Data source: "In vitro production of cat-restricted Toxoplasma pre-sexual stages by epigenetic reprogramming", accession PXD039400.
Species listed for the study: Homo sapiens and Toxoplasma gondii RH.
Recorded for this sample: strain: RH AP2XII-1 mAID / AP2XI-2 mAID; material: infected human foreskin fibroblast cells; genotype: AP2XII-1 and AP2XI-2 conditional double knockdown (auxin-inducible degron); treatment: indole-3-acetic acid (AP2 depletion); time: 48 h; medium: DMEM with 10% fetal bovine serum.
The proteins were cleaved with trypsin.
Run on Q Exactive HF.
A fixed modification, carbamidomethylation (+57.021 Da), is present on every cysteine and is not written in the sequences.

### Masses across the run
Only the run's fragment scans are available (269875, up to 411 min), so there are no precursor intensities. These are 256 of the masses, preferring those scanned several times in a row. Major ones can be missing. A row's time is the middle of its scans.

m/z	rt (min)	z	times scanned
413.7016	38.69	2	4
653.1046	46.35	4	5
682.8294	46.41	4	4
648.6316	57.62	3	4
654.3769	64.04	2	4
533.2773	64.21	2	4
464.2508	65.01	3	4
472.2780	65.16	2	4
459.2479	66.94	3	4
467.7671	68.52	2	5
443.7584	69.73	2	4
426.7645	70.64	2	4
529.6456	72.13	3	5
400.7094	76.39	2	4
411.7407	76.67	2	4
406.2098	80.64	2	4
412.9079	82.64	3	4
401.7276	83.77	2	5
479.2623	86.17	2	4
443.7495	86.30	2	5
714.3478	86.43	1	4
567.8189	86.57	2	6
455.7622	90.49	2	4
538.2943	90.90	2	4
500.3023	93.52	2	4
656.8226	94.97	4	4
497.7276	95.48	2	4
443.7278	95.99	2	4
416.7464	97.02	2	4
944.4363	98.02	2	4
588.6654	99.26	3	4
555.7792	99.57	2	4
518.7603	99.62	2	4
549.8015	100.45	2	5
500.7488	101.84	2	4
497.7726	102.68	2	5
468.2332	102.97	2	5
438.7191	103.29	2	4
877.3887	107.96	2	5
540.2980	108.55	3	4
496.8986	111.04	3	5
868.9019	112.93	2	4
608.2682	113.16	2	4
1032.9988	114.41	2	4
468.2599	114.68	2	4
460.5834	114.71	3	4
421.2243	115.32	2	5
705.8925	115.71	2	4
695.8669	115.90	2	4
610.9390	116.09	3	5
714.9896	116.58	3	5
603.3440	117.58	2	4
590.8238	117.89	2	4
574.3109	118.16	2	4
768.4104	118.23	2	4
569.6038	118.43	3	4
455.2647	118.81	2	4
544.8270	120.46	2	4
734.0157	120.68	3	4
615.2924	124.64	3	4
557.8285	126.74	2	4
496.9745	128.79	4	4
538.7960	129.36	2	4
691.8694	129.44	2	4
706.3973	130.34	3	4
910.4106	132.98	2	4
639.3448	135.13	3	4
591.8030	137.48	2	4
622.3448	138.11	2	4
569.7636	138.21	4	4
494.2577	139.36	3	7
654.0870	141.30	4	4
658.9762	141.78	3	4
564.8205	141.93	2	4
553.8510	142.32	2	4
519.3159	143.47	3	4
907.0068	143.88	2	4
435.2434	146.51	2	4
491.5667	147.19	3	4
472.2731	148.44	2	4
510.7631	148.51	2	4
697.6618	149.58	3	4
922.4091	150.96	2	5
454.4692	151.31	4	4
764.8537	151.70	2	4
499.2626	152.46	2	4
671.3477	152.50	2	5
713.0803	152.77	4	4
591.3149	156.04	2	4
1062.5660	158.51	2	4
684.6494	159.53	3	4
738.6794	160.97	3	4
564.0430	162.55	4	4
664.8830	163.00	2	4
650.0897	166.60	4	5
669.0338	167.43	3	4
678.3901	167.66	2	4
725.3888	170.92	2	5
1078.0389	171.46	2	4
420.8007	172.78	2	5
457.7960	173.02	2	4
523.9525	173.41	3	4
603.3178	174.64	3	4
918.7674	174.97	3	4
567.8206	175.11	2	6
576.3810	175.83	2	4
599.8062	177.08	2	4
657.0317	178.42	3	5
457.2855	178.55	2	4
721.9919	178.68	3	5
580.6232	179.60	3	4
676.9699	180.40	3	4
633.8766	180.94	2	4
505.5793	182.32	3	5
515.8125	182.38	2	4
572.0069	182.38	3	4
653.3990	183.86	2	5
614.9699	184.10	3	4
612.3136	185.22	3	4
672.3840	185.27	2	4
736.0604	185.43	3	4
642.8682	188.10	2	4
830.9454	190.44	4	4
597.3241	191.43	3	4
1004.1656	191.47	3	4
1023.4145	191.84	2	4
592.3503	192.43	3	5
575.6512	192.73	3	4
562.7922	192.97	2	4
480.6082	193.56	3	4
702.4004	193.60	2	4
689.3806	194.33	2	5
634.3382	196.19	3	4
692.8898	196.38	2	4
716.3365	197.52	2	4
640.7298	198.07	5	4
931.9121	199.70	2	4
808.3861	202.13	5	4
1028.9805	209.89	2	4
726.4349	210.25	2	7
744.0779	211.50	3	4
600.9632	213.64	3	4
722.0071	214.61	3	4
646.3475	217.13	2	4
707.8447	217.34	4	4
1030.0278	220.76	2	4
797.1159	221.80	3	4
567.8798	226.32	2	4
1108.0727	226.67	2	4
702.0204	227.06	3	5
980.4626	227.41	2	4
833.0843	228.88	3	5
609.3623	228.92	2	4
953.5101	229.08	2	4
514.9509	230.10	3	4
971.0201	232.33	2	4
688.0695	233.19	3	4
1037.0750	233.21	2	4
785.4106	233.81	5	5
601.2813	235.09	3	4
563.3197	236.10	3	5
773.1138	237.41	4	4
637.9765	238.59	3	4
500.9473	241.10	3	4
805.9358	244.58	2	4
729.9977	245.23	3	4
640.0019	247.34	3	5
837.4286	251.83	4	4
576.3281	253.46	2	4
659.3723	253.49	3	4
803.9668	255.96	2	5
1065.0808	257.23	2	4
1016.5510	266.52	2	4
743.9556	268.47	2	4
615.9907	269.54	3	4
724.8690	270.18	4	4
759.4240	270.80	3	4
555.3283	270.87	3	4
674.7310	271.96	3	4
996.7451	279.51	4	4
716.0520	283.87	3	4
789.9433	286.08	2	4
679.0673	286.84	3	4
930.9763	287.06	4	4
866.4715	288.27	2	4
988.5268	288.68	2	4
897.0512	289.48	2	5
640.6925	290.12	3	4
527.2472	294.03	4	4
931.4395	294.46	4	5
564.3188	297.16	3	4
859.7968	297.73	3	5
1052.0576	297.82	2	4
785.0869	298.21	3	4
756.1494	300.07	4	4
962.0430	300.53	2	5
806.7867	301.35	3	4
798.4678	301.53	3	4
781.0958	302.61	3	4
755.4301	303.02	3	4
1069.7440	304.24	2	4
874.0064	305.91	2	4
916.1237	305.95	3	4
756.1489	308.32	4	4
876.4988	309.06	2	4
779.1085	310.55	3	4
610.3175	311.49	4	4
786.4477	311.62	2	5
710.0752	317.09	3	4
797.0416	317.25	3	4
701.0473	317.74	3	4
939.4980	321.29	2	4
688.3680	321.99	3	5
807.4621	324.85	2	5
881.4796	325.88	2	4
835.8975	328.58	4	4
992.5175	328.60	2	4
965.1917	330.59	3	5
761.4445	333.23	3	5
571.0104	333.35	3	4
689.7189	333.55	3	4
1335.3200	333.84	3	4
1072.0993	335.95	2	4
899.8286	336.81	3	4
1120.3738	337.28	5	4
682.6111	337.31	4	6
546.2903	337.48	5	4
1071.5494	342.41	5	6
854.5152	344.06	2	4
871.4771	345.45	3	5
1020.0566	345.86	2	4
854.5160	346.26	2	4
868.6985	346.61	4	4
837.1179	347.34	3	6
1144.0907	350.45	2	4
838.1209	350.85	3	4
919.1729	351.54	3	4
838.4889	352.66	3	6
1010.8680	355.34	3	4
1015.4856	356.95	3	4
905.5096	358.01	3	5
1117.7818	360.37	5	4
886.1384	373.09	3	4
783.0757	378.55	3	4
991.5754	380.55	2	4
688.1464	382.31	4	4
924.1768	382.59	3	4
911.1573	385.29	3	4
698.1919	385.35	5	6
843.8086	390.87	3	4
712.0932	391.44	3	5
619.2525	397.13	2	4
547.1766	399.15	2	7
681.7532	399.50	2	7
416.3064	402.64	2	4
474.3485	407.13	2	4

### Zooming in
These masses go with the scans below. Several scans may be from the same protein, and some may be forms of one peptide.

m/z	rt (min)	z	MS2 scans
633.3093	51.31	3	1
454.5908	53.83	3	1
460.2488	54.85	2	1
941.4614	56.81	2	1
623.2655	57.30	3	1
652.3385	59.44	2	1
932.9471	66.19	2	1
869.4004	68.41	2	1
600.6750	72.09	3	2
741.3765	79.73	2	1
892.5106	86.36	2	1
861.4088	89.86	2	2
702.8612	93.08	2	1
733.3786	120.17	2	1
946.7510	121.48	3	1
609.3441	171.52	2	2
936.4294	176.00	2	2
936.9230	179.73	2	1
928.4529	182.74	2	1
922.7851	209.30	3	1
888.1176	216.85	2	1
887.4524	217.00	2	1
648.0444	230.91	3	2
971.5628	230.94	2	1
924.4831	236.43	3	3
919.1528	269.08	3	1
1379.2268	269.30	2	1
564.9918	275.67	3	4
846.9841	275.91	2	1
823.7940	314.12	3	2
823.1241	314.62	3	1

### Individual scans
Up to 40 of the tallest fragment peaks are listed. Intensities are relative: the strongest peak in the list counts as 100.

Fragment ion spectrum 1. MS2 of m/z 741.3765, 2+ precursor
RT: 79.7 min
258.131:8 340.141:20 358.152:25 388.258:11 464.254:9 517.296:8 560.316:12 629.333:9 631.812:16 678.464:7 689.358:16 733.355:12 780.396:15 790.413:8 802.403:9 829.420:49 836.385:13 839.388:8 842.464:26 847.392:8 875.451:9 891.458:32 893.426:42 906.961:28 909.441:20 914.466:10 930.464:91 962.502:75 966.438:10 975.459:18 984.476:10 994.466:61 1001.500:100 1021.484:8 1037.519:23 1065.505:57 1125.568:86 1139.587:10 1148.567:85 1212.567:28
Call: GLVFATGM(+15.99)ETQVGR - 99%
Marked peaks:
560.316 y5
689.358 y6
829.420 y8-CH4SO
836.385 y7
893.426 y8
930.464 y9-CH4SO
994.466 y9
1001.500 y10-CH4SO
1065.505 y10
1148.567 y11-CH4SO
1212.567 y11

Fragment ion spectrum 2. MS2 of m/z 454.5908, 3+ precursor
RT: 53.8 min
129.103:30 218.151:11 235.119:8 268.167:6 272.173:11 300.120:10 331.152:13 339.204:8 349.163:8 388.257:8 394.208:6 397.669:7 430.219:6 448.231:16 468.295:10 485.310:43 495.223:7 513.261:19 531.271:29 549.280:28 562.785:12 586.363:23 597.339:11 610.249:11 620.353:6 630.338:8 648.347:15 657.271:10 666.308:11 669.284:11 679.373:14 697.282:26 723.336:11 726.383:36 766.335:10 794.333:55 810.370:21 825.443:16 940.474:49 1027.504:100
Call: HPNVTVQTPGLAK - 99%
Marked peaks:
129.103 y1-H2O
218.151 y2
235.119 b2
268.167 int PGL
331.152 b3-H2O
339.204 int PGLA
349.163 b3
388.257 y4
430.219 b4-H2O
448.231 b4
485.310 y5
531.271 b5-H2O
549.280 b5
586.363 y6
620.353 a6
630.338 b6-H2O
648.347 b6

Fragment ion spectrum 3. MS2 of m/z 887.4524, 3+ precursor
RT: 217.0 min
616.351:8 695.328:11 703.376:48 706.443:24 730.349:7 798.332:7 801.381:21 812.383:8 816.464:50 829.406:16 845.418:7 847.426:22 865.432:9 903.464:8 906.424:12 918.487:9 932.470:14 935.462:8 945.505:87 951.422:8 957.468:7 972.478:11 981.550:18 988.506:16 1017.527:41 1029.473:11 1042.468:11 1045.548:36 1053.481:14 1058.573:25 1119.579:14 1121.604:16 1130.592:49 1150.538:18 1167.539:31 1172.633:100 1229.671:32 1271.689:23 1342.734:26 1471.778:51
Call: QMTPDEIM(+15.99)KVEAVNLELSEQALR - 70%; alternatively QM(+15.99)TPDEIMKVEAVNLELSEQALR - 15%
The site of the modification is ambiguous.
Marked peaks under the best match:
616.351 y5
695.328 b12^2
703.376 y6
730.349 int PDEIM(+15.99)K
798.332 b7-NH3
816.464 y7
945.505 y8
1058.573 y9
1172.633 y10
1271.689 y11
1342.734 y12
1471.778 y13

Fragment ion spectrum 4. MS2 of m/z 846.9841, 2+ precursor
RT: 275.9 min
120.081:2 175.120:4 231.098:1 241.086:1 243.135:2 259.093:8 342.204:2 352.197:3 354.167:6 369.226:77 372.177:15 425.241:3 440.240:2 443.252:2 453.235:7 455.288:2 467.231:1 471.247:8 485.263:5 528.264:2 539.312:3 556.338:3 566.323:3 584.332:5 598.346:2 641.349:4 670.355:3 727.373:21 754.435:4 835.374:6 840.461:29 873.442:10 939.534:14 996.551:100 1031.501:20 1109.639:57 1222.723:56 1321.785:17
Call: EELVLLGVIGSVDPPR - 99%
Marked peaks:
175.120 y1
231.098 a2
241.086 b2-H2O
243.135 int EL
259.093 b2
342.204 int ELV
352.197 y3-NH3
354.167 b3-H2O
369.226 y3
372.177 b3
443.252 a4
453.235 b4-H2O
455.288 int ELVL
467.231 y4-NH3
471.247 b4
556.338 a5
566.323 b5-H2O
584.332 b5
670.355 y6
727.373 y7
754.435 b7
840.461 y8
939.534 y9
996.551 y10
1109.639 y11
1222.723 y12
1321.785 y13

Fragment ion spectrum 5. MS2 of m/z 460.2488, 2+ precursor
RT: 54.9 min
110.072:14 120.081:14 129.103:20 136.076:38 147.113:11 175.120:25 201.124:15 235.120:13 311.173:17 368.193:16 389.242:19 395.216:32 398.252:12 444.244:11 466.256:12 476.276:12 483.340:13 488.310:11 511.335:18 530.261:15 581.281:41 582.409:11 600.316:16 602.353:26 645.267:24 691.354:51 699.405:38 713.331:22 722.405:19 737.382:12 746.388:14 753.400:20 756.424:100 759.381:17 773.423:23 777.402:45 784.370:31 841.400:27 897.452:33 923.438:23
Call: YGPNVLEK - 99%
Marked peaks:
129.103 y1-H2O
136.076 imm. Y
147.113 y1
311.173 int PNV
368.193 int GPNV
389.242 y3
488.310 y4
602.353 y5
699.405 y6
756.424 y7
Likely also present: RQLIVPPHLAHGESGAR [z=4] - y1 175.120, b3 398.252, b4 511.335, y7 713.331, y8 784.370, y9 897.452

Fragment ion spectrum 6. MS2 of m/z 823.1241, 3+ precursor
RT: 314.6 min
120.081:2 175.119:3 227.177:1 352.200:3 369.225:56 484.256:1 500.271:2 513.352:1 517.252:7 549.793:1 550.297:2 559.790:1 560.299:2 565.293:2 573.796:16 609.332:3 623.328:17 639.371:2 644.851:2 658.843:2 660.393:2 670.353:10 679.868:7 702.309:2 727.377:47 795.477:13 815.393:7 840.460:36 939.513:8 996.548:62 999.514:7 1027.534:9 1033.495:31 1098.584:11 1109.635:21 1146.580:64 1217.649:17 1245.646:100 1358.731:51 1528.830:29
Compared with scan 4, this peptide measures about 774.40 Da heavier. Recurring here: scan 4's y1, y3, y6, y7, y8, y10 and y11. Moved by the same mass: scan 4's b2 to 1033.495 (b9 here), b3 to 1146.580 (b10 here), b4 to 1245.646 (b11 here), b5 to 1358.731 (b12 here), b7 to 1528.830 (b14 here).
Call: FALGETREELVLLGVIGSVDPPR - 99%
Marked peaks:
120.081 imm. F
175.119 y1
227.177 int LL
352.200 y3-NH3
369.225 y3
484.256 y4
517.252 b9^2
573.796 b10^2
623.328 b11^2
670.353 y6
679.868 b12^2
727.377 y7
840.460 y8
996.548 y10
1033.495 b9
1109.635 y11
1146.580 b10
1217.649 a11
1245.646 b11
1358.731 b12
1528.830 b14

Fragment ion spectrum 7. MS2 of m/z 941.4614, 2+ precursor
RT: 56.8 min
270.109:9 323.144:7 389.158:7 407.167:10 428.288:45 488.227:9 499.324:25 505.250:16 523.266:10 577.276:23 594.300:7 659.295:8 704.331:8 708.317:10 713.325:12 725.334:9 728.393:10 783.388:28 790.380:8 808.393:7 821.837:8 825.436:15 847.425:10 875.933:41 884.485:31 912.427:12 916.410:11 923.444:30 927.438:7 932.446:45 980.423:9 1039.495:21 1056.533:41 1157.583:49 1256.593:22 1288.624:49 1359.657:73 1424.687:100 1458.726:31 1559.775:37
Call: QGHTVAMTGDGVNDAPALK - 99%
Marked peaks:
323.144 b3
407.167 b4-NH3
428.288 y4
499.324 y5
505.250 b5-H2O
523.266 b5
577.276 b6-NH3
594.300 b6
708.317 b7-NH3
725.334 b7
728.393 y7
884.485 y9
980.423 b10-H2O
1056.533 y11
1157.583 y12
1288.624 y13
1359.657 y14
1458.726 y15
1559.775 y16

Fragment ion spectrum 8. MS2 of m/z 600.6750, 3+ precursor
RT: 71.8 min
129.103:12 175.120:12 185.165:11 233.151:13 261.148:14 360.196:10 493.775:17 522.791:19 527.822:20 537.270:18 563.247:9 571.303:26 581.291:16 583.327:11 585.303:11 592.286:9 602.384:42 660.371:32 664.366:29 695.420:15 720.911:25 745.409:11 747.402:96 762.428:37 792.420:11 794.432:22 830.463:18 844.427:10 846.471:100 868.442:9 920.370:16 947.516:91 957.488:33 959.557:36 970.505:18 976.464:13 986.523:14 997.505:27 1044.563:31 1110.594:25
Call: VIM(+15.99)ITGDQRPTAVAIAK - 90%
Marked peaks:
129.103 y1-H2O
185.165 a2
360.196 b3
527.822 y10^2
664.366 y13^2
720.911 y14^2
762.428 y15-CH4SO^2
794.432 y15^2

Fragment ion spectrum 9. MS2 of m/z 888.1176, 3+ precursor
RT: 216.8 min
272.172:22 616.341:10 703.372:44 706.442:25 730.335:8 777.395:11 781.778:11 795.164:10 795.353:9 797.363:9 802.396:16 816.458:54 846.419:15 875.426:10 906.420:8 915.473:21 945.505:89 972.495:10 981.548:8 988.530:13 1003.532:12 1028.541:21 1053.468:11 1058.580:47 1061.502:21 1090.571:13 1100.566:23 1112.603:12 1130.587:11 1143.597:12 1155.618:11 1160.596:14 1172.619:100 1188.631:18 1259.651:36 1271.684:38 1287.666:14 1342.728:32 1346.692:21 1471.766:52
Call: QMTPDEIM(+15.99)KVEAVNLELSEQALR via the M+2 peak - 55%; alternatively QM(+15.99)TPDEIMKVEAVNLELSEQALR via the M+2 peak - 35%
The site of the modification is ambiguous.
Marked peaks under the best match:
616.341 y5
703.372 y6
797.363 b7-H2O
816.458 y7
945.505 y8
1058.580 y9
1155.618 y10-NH3
1172.619 y10
1271.684 y11
1342.728 y12
1471.766 y13

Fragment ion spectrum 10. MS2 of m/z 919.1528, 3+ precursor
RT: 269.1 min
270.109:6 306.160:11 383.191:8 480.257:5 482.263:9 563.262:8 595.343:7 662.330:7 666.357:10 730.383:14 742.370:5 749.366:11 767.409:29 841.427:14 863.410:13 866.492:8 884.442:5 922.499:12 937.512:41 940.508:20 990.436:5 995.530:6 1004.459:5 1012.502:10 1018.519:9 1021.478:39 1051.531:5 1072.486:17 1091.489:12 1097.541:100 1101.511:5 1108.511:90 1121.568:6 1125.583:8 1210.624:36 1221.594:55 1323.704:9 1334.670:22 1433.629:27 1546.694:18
Call: AQTVGAVDVVPGDIVLLSTGNSVAADMR - 90%
Marked peaks:
270.109 int PGD
306.160 y2
383.191 b4-NH3
482.263 int PGDIV
563.262 y5
595.343 int PGDIVL
662.330 y6
742.370 b8
749.366 y7
863.410 y8
922.499 b10-H2O
940.508 b10
1004.459 y10-NH3
1021.478 y10
1091.489 y11-NH3
1108.511 y11
1221.594 y12
1334.670 y13
Likely also present: ADQELLM(+15.99)YSHDNIICGITSVAFSR [z=3] - y4 480.257, y6 666.357, y7 767.409, y9 937.512, y10 1097.541, y11 1210.624, y12 1323.704, b13 1546.694

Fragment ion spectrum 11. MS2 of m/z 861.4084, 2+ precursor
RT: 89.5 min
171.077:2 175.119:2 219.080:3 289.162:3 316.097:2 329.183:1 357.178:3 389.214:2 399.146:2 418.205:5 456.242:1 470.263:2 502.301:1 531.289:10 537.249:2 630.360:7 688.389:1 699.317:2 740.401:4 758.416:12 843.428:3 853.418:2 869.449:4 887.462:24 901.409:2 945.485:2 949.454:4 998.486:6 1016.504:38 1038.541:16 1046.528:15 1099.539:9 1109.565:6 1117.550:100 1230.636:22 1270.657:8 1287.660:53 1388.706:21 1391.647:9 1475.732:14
Call: DMSTGLTEEQVLENR - 99%
Marked peaks:
175.119 y1
219.080 a2
289.162 y2
316.097 b3-H2O
357.178 int EQV
418.205 y3
470.263 int EQVL
531.289 y4
630.360 y5
740.401 y6-H2O
758.416 y6
869.449 y7-H2O
887.462 y7
998.486 y8-H2O
1016.504 y8
1099.539 y9-H2O
1117.550 y9
1230.636 y10
1287.660 y11
1388.706 y12
1475.732 y13

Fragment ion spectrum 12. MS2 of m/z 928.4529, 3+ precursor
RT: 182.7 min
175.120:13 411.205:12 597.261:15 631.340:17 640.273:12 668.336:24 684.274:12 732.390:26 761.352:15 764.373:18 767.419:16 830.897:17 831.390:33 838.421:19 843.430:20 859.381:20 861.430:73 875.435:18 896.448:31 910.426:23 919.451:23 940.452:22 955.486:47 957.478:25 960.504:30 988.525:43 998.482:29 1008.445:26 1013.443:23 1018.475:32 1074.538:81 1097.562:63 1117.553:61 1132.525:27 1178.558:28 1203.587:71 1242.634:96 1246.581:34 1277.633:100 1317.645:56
Call: LLPASSSMSLAPGM(+15.99)GYENVETEVIDR via the M+1 peak - 50%; alternatively LLPASSSM(+15.99)SLAPGMGYENVETEVIDR via the M+1 peak - 25%; alternatively LLPASSSMSLAP(+15.99)GMGYENVETEVIDR via the M+1 peak - 10%
The site of the modification is ambiguous.
Marked peaks under the best match:
175.120 y1
631.340 y5
732.390 y6
843.430 y7-H2O
861.430 y7
960.504 y8
998.482 y18^2
1074.538 y9
1203.587 y10

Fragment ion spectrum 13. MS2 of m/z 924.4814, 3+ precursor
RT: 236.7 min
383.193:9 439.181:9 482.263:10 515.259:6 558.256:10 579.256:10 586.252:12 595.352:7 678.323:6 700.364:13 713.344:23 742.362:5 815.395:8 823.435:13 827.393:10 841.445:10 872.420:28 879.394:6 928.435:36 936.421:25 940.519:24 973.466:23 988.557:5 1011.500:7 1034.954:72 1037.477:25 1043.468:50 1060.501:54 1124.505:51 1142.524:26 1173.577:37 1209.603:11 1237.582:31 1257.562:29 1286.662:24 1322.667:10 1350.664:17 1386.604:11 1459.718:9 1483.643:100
Relative to scan 10, the neutral mass is about 15.99 Da heavier. Recurring here: that scan's b8 and b10. Shifted by that mass: that scan's y5 to 579.256, y6 to 678.323, y8 to 879.394, y10 to 1037.477, y11 to 1124.505.
Call: AQTVGAVDVVPGDIVLLSTGNSVAADM(+15.99)R - 90%
Marked peaks:
383.193 b4-NH3
482.263 int PGDIV
515.259 y5-CH4SO
579.256 y5
678.323 y6
742.362 b8
815.395 y8-CH4SO
823.435 b9-H2O
841.445 b9
872.420 y9-CH4SO
879.394 y8
936.421 y9
940.519 b10
973.466 y10-CH4SO
1037.477 y10
1060.501 y11-CH4SO
1124.505 y11
1173.577 y12-CH4SO
1209.603 b13
1237.582 y12
1286.662 y26^2
1350.664 y13
Likely also present: VQEPVFPPDEFPEDVDTNPMYFR [z=3] - b6 700.364, y5 713.344, y7 928.435, y9 1142.524, y10 1257.562, y11 1386.604, y12 1483.643

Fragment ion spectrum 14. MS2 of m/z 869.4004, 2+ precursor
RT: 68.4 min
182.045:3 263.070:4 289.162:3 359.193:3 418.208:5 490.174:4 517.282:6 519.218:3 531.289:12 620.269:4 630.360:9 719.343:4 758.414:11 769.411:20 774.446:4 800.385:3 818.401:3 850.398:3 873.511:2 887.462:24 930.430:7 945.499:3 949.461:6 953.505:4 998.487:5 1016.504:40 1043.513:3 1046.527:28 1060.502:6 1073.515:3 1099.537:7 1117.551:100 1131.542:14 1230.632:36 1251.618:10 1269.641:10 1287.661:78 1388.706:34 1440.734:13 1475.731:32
Compared with scan 11, this peptide measures about 15.98 Da heavier. Recurring here: that scan's y6, y7, y8, y9, y10, y11, y12 and y13.
Call: DM(+15.99)STGLTEEQVLENR - 99%
Marked peaks:
263.070 b2
289.162 y2
359.193 int STGL
418.208 y3
531.289 y4
630.360 y5
758.414 y6
887.462 y7
998.487 y8-H2O
1016.504 y8
1099.537 y9-H2O
1117.551 y9
1230.632 y10
1269.641 y11-H2O
1287.661 y11
1388.706 y12
1475.731 y13

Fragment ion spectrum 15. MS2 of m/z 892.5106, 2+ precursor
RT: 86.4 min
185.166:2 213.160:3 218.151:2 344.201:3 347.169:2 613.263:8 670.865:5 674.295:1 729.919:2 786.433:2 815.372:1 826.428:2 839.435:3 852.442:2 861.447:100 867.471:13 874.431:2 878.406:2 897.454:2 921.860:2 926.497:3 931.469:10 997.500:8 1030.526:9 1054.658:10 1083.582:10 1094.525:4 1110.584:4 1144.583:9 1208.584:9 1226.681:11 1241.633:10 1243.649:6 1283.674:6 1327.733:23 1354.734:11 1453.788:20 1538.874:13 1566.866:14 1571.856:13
Call: VIMITGDQRPTAVAIAK - 99%
Marked peaks:
185.166 a2
213.160 b2
218.151 y2
344.201 b3
786.433 y15^2
997.500 b9-NH3
1226.681 y12
1283.674 b12
1327.733 y13
1453.788 b14
1538.874 a15
1566.866 b15
1571.856 y15

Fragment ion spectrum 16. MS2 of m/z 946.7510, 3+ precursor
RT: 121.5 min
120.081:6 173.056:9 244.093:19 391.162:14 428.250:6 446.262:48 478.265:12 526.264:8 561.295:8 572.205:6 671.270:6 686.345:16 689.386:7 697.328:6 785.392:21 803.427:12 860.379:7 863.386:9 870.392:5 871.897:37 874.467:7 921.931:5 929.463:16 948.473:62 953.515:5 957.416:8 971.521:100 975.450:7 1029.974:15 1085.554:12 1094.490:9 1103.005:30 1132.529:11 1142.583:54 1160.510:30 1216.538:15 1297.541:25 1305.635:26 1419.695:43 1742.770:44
Call: DGAFQDFDTVCYNYGNPANKDPTTK - 99%
Marked peaks:
120.081 imm. F
173.056 b2
244.093 b3
391.162 b4
428.250 y4-H2O
446.262 y4
526.264 int PANKD
561.295 y5
689.386 y6
803.427 y7
863.386 y15-NH3^2
871.897 y15^2
874.467 y8
953.515 y9-H2O
971.521 y9
1085.554 y10
1094.490 y19-NH3^2
1103.005 y19^2
1142.583 y11
1160.510 y20^2
1305.635 y12
1419.695 y13
1742.770 y15

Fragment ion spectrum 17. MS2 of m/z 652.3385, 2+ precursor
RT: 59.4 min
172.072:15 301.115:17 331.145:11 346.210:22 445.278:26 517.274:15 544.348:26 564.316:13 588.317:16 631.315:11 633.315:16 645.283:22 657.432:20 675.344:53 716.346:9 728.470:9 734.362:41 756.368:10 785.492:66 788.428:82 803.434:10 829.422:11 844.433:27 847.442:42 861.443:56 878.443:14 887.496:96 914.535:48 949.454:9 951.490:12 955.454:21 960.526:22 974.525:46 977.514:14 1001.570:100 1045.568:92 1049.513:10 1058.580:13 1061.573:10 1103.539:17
Call: GNMSEGAIVVGAAK - 99%
Marked peaks:
172.072 b2
346.210 y4
445.278 y5
544.348 y6
657.432 y7
728.470 y8
785.492 y9
914.535 y10
1001.570 y11

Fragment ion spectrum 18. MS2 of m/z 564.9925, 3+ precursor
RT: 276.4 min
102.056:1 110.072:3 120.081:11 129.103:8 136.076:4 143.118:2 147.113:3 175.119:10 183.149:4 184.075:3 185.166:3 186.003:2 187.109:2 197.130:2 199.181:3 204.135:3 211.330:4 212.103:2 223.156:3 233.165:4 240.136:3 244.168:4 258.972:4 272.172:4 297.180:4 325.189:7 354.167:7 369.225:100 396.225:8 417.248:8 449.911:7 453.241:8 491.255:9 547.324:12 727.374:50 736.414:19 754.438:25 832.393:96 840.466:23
The same neutral mass as scan 4, in a different charge state and at about the same time. Shared peaks include that scan's b7, y1, y3, y7 and y8.
Call: EELVLLGVIGSVDPPR - 90%
Marked peaks:
102.056 a1
175.119 y1
187.109 int SV
272.172 y2
354.167 b3-H2O
369.225 y3
727.374 y7
754.438 b7
840.466 y8

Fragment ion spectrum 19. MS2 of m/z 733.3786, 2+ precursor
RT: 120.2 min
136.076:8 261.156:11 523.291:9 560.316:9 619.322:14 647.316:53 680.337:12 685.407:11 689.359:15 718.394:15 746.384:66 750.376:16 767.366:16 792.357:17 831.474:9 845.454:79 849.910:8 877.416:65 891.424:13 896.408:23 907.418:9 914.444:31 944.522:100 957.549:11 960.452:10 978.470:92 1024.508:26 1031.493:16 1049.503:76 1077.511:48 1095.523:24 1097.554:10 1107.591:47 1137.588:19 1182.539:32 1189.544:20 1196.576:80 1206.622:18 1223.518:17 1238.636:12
Compared with scan 1, the neutral mass is about 16.00 Da lighter. The peaks in common include that scan's y5 and y6. Moved by the same mass: that scan's y8 to 877.416, y9 to 978.470, y10 to 1049.503, y11 to 1196.576.
Call: GLVFATGMETQVGR - 90%
Marked peaks:
560.316 y5
689.359 y6
877.416 y8
960.452 y9-H2O
978.470 y9
1031.493 y10-H2O
1049.503 y10
1196.576 y11
Likely also present: GLSEDTTEETLKESFDGSVR [z=3] - y6 680.337, y7 767.366, y8 896.408, y9 1024.508, y10 1137.588, y11 1238.636

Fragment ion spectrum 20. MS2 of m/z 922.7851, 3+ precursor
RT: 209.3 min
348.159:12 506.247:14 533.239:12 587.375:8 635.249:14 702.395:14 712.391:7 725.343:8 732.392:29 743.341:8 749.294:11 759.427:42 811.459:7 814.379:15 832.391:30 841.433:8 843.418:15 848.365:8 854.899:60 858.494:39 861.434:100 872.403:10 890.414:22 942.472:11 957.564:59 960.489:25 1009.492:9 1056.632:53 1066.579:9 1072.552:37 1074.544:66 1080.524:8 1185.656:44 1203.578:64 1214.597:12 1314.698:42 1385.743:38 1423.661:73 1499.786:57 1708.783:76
Call: LLPASSSMSLAPGMGYENVETEVIDR - 90%
Marked peaks:
635.249 int PGMGYE
732.392 y6
843.418 y7-H2O
854.899 y15^2
861.434 y7
890.414 y16^2
942.472 y8-H2O
960.489 y8
1074.544 y9
1203.578 y10
1423.661 y12
1708.783 y15

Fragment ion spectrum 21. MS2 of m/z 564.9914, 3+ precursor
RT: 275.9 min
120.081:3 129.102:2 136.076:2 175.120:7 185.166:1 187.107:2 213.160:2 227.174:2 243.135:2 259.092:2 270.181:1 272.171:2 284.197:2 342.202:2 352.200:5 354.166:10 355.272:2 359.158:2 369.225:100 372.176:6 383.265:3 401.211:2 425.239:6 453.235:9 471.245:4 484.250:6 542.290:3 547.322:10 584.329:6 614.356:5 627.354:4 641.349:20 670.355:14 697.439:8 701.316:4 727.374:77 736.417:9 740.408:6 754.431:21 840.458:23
The same neutral mass as scan 4, in a different charge state and at about the same time. The peaks in common include scan 4's b4, b5, b7, y1, y3, y6, y7 and y8.
Call: EELVLLGVIGSVDPPR - 98%
Marked peaks:
175.120 y1
185.166 int LV-CO
187.107 int SV
213.160 int LV
227.174 int LL
243.135 int EL
259.092 b2
270.181 int LGV
272.171 y2
284.197 int LLG
342.202 int ELV
352.200 y3-NH3
354.166 b3-H2O
359.158 int GSVD
369.225 y3
372.176 b3
383.265 int VLLG
453.235 b4-H2O
471.245 b4
484.250 y4
584.329 b5
670.355 y6
727.374 y7
736.417 b7-H2O
754.431 b7
840.458 y8

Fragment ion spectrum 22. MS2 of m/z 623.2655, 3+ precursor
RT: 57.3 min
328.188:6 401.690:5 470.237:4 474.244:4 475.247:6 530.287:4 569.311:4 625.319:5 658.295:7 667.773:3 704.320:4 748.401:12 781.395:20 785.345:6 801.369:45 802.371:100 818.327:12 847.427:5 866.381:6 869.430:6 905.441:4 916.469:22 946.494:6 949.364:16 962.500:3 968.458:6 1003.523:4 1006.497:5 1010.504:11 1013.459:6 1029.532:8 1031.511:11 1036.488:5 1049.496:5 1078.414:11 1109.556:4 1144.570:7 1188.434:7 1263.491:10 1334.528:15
Call: FGETVAGQEMCGMHDAK - 90%
Marked peaks:
470.237 y4
658.295 y6
667.773 y12^2
818.327 y7
949.364 y8
1078.414 y9
1263.491 y11
1334.528 y12

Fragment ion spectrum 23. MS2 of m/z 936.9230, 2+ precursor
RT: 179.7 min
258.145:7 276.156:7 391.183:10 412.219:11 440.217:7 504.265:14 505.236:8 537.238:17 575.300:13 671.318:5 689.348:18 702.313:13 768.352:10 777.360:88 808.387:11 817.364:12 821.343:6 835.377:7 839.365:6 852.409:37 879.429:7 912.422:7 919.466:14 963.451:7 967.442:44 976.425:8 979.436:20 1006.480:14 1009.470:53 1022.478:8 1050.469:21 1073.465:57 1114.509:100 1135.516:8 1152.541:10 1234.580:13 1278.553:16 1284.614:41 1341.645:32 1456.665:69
Call: GFDPN(+0.98)GGIFDYNALDEK - 98%
Marked peaks:
258.145 y2-H2O
276.156 y2
391.183 y3
440.217 int PN(+0.98)GGI
504.265 y4
575.300 y5
671.318 y12^2
689.348 y6
768.352 y14-H2O^2
777.360 y14^2
835.377 y7-NH3
852.409 y7
967.442 y8
1114.509 y9
1284.614 y11
1341.645 y12
1456.665 y13

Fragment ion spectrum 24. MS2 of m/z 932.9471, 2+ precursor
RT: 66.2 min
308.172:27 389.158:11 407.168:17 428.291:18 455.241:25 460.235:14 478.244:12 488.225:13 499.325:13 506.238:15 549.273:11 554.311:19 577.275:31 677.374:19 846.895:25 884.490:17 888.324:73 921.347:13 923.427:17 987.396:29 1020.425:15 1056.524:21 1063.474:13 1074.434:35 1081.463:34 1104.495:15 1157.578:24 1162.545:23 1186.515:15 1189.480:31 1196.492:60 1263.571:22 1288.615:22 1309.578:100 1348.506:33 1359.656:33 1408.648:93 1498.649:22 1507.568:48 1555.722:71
Against scan 7, this peptide measures about 17.03 Da lighter. The peaks in common include that scan's y4, y5, y9, y11, y12, y13 and y14. Shifted by that mass: scan 7's b5 to 506.238, b6 to 577.275.
Call: (-17.03)-QGHTVAMTGDGVNDAPALK - 90%
Marked peaks:
389.158 b4-H2O
407.168 b4
428.291 y4
478.244 a5
488.225 b5-H2O
499.325 y5
506.238 b5
577.275 b6
884.490 y9
1020.425 b11-H2O
1056.524 y11
1157.578 y12
1288.615 y13
1359.656 y14
Likely also present: VAHFVLDECDKCLEK [z=2] - b3 308.172, b4 455.241, y4 549.273, b5 554.311, y8 1081.463, b10 1186.515, y9 1196.492, y10 1309.578, y11 1408.648, y12 1555.722

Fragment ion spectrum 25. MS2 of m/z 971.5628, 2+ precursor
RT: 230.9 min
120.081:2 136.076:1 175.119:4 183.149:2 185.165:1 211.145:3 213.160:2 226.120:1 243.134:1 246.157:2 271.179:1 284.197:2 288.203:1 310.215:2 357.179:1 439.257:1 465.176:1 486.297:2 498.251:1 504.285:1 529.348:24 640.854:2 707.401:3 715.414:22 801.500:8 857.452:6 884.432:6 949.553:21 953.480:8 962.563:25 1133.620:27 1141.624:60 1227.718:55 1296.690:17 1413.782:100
Call: VLALTFRPLTDADVAALR - 90%
Marked peaks:
120.081 imm. F
175.119 y1
183.149 int PL-CO
185.165 a2
211.145 int PL
213.160 b2
271.179 y2-NH3
284.197 b3
288.203 y2
357.179 int ADVA
529.348 y5
640.854 y12-NH3^2
715.414 y7
801.500 b7
962.563 parent-H2O^2
1141.624 y11
1227.718 b11
1413.782 b13

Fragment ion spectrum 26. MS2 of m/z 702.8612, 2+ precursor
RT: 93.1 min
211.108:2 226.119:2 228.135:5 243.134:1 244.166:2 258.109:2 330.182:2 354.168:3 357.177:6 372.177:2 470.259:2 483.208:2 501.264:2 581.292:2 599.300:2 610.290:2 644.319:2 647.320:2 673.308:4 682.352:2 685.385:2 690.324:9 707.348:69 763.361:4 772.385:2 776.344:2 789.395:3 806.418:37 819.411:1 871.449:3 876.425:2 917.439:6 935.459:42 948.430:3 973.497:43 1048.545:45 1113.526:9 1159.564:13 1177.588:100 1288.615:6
Call: VQELEVPFNSSR - 99%
Marked peaks:
211.108 b2-NH3
228.135 b2
243.134 int EL
258.109 int QE
354.168 int ELE-H2O
357.177 b3
372.177 int ELE
470.259 b4
581.292 b5-H2O
599.300 b5
610.290 y5
644.319 y11-H2O^2
690.324 y6-NH3
707.348 y6
789.395 y7-NH3
806.418 y7
935.459 y8
1048.545 y9
1177.588 y10
1288.615 y11-NH3

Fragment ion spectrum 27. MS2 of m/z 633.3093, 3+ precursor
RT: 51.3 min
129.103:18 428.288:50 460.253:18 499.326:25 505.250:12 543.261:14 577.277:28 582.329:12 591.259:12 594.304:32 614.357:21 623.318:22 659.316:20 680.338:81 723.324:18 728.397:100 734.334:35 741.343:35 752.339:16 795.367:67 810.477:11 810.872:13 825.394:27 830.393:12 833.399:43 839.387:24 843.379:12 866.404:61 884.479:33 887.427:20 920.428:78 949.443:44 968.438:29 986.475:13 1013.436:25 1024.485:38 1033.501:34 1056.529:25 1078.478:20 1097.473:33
Compared with scan 7, the neutral mass is about 16.00 Da heavier. The peaks in common include that scan's b6, y4, y5, y7, y9 and y11. Moved by the same mass: scan 7's b7 to 741.343.
Call: QGHTVAM(+15.99)TGDGVNDAPALK - 90%
Marked peaks:
129.103 y1-H2O
428.288 y4
499.326 y5
505.250 b5-H2O
577.277 b6-NH3
594.304 b6
614.357 y6
723.324 b7-H2O
728.397 y7
741.343 b7
810.872 b17-H2O^2
884.479 y9
1056.529 y11
Likely also present: SKPGAAM(+15.99)VEM(+15.99)ADGYAVDR [z=3] - y4 460.253, y5 623.318, b7 659.316, y6 680.338, y7 795.367, y8 866.404, b9 887.427, y9 1013.436

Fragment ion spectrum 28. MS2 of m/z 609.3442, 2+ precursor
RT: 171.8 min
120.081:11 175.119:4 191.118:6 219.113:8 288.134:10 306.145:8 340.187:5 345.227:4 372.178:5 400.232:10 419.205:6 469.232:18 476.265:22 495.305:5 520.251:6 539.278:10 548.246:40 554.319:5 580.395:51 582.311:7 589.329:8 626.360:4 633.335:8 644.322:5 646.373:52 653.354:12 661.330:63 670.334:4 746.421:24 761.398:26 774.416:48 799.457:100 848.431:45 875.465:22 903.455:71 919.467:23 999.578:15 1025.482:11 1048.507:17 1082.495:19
Call: FASLPIEELAK - 90%
Marked peaks:
120.081 imm. F
191.118 a2
219.113 b2
288.134 b3-H2O
306.145 b3
340.187 int PIE
372.178 int IEE
400.232 y7^2
469.232 int PIEE
582.311 int PIEEL
653.354 int PIEELA
799.457 y7
999.578 y9
Likely also present: RFDEILEASDGIMVAR [z=3] - y1 175.119, y3 345.227, b3 419.205, y4 476.265, b4 548.246, y6 646.373, b5 661.330, y7 761.398, b6 774.416, y8 848.431, b7 903.455, y9 919.467, y10 1048.507

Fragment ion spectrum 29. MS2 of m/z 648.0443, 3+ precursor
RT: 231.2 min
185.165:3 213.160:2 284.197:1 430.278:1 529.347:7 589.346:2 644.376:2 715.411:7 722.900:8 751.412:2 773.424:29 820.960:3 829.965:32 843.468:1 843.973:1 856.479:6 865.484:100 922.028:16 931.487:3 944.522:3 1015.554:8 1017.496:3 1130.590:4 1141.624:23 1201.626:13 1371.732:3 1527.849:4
Same neutral mass as scan 25, at another charge and at about the same time. Shared peaks include that scan's b2, b3, y5, y7 and y11.
Call: VLALTFRPLTDADVAALR - 99%
Marked peaks:
185.165 a2
213.160 b2
284.197 b3
430.278 y4
529.347 y5
644.376 y6
715.411 y7
722.900 y13^2
773.424 y14^2
820.960 y15-H2O^2
829.965 y15^2
856.479 y16-H2O^2
865.484 y16^2
922.028 y17^2
931.487 y9
1141.624 y11

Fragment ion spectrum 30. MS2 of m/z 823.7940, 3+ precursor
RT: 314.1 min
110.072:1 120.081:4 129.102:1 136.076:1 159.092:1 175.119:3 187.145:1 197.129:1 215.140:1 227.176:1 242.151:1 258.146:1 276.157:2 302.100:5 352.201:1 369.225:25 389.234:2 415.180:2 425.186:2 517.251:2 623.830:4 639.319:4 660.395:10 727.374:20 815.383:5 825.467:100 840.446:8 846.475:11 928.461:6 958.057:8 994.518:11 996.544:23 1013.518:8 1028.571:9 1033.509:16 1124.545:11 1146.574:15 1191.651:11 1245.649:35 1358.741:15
Call: FALGETREELVLLGVIGSVDPPR via the M+2 peak - 90%
Marked peaks:
120.081 imm. F
175.119 y1
227.176 int LL
242.151 int ALG
258.146 int IGS
352.201 y3-NH3
369.225 y3
517.251 b9^2
727.374 y7
840.446 y8
996.544 y10
1033.509 b9
1146.574 b10
1245.649 b11
1358.741 b12

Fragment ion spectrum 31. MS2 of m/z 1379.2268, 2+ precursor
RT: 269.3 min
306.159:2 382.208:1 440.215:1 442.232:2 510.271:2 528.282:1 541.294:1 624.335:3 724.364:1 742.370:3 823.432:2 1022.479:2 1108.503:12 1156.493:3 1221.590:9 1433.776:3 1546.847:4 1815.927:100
Call: AQTVGAVDVVPGDIVLLSTGNSVAADMR via the M+2 peak - 90%
Marked peaks:
306.159 y2
382.208 b4-H2O
440.215 b5-NH3
510.271 b6-H2O
528.282 b6
724.364 b8-H2O
742.370 b8
823.432 b9-H2O
1108.503 y11
1221.590 y12
1546.847 y15
1815.927 y18

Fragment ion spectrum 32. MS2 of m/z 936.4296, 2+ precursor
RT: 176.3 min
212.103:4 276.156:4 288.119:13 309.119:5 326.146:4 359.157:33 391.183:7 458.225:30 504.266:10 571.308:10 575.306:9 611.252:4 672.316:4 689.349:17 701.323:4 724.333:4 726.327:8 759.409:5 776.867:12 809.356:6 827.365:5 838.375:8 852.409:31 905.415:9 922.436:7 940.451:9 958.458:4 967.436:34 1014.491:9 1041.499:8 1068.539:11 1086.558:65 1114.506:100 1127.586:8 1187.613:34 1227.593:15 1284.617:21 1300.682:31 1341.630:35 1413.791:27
Compared with scan 23, the neutral mass is about 0.99 Da lighter. Shared peaks include scan 23's y4, y5, y6, y7, y8, y9, y11 and y12. Moved by the same mass, divided by the ion's charge: that scan's y14^2 to 776.867.
Call: GFDPNGGIFDYNALDEK - 99%
Marked peaks:
212.103 int PN
276.156 y2
326.146 int PNGG
391.183 y3
504.266 y4
575.306 y5
672.316 y6-NH3
689.349 y6
776.867 y14^2
852.409 y7
905.415 b9
967.436 y8
1114.506 y9
1227.593 y10
1284.617 y11
1341.630 y12

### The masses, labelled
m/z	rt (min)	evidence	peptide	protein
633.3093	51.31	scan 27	QGHTVAM(+15.99)TGDGVNDAPALK	ATP4
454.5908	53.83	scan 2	HPNVTVQTPGLAK	a variant or close relative of ATP4
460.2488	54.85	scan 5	YGPNVLEK	ATP4
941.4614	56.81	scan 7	QGHTVAMTGDGVNDAPALK	ATP4
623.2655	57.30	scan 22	FGETVAGQEMCGMHDAK	ATP4
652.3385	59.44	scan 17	GNMSEGAIVVGAAK	ATP4
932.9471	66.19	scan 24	(-17.03)-QGHTVAMTGDGVNDAPALK	ATP4
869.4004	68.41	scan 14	DM(+15.99)STGLTEEQVLENR	ATP4
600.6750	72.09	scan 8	VIM(+15.99)ITGDQRPTAVAIAK	ATP4
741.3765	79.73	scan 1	GLVFATGM(+15.99)ETQVGR	ATP4
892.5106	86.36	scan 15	VIMITGDQRPTAVAIAK	ATP4
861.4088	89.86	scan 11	DMSTGLTEEQVLENR	ATP4
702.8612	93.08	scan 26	VQELEVPFNSSR	ATP4
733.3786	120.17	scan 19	GLVFATGMETQVGR	ATP4
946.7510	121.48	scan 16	DGAFQDFDTVCYNYGNPANKDPTTK	a variant or close relative of ATP4
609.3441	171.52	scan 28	FASLPIEELAK	ATP4
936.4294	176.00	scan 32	GFDPNGGIFDYNALDEK	ATP4
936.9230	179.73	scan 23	GFDPN(+0.98)GGIFDYNALDEK	ATP4
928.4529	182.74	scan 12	LLPASSSMSLAPGM(+15.99)GYENVETEVIDR via the M+1 peak (site uncertain)	ATP4
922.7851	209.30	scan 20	LLPASSSMSLAPGMGYENVETEVIDR	ATP4
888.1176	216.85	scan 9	QMTPDEIM(+15.99)KVEAVNLELSEQALR via the M+2 peak (site uncertain)	a variant or close relative of ATP4
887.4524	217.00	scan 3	QMTPDEIM(+15.99)KVEAVNLELSEQALR (site uncertain)	a variant or close relative of ATP4
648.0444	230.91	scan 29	VLALTFRPLTDADVAALR	ATP4
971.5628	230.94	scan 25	VLALTFRPLTDADVAALR	ATP4
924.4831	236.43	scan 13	AQTVGAVDVVPGDIVLLSTGNSVAADM(+15.99)R	ATP4
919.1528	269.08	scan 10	AQTVGAVDVVPGDIVLLSTGNSVAADMR	ATP4
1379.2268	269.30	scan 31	AQTVGAVDVVPGDIVLLSTGNSVAADMR via the M+2 peak	ATP4
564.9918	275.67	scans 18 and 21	EELVLLGVIGSVDPPR	ATP4
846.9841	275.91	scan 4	EELVLLGVIGSVDPPR	ATP4
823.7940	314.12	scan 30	FALGETREELVLLGVIGSVDPPR via the M+2 peak	ATP4
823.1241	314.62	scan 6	FALGETREELVLLGVIGSVDPPR	ATP4

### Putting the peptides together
- Scans 1, 2, 3, 4, 5, 6, 7, 8, 9, 10, 11, 12, 13, 14, 15, 16, 17, 18, 19, 20, 21, 22, 23, 24, 25, 26, 27, 28, 29, 30, 31 and 32: 18 peptides of P-type sodium-transporting ATPase4 (ATP4, B9QMJ0, Toxoplasma gondii) or of its close relatives.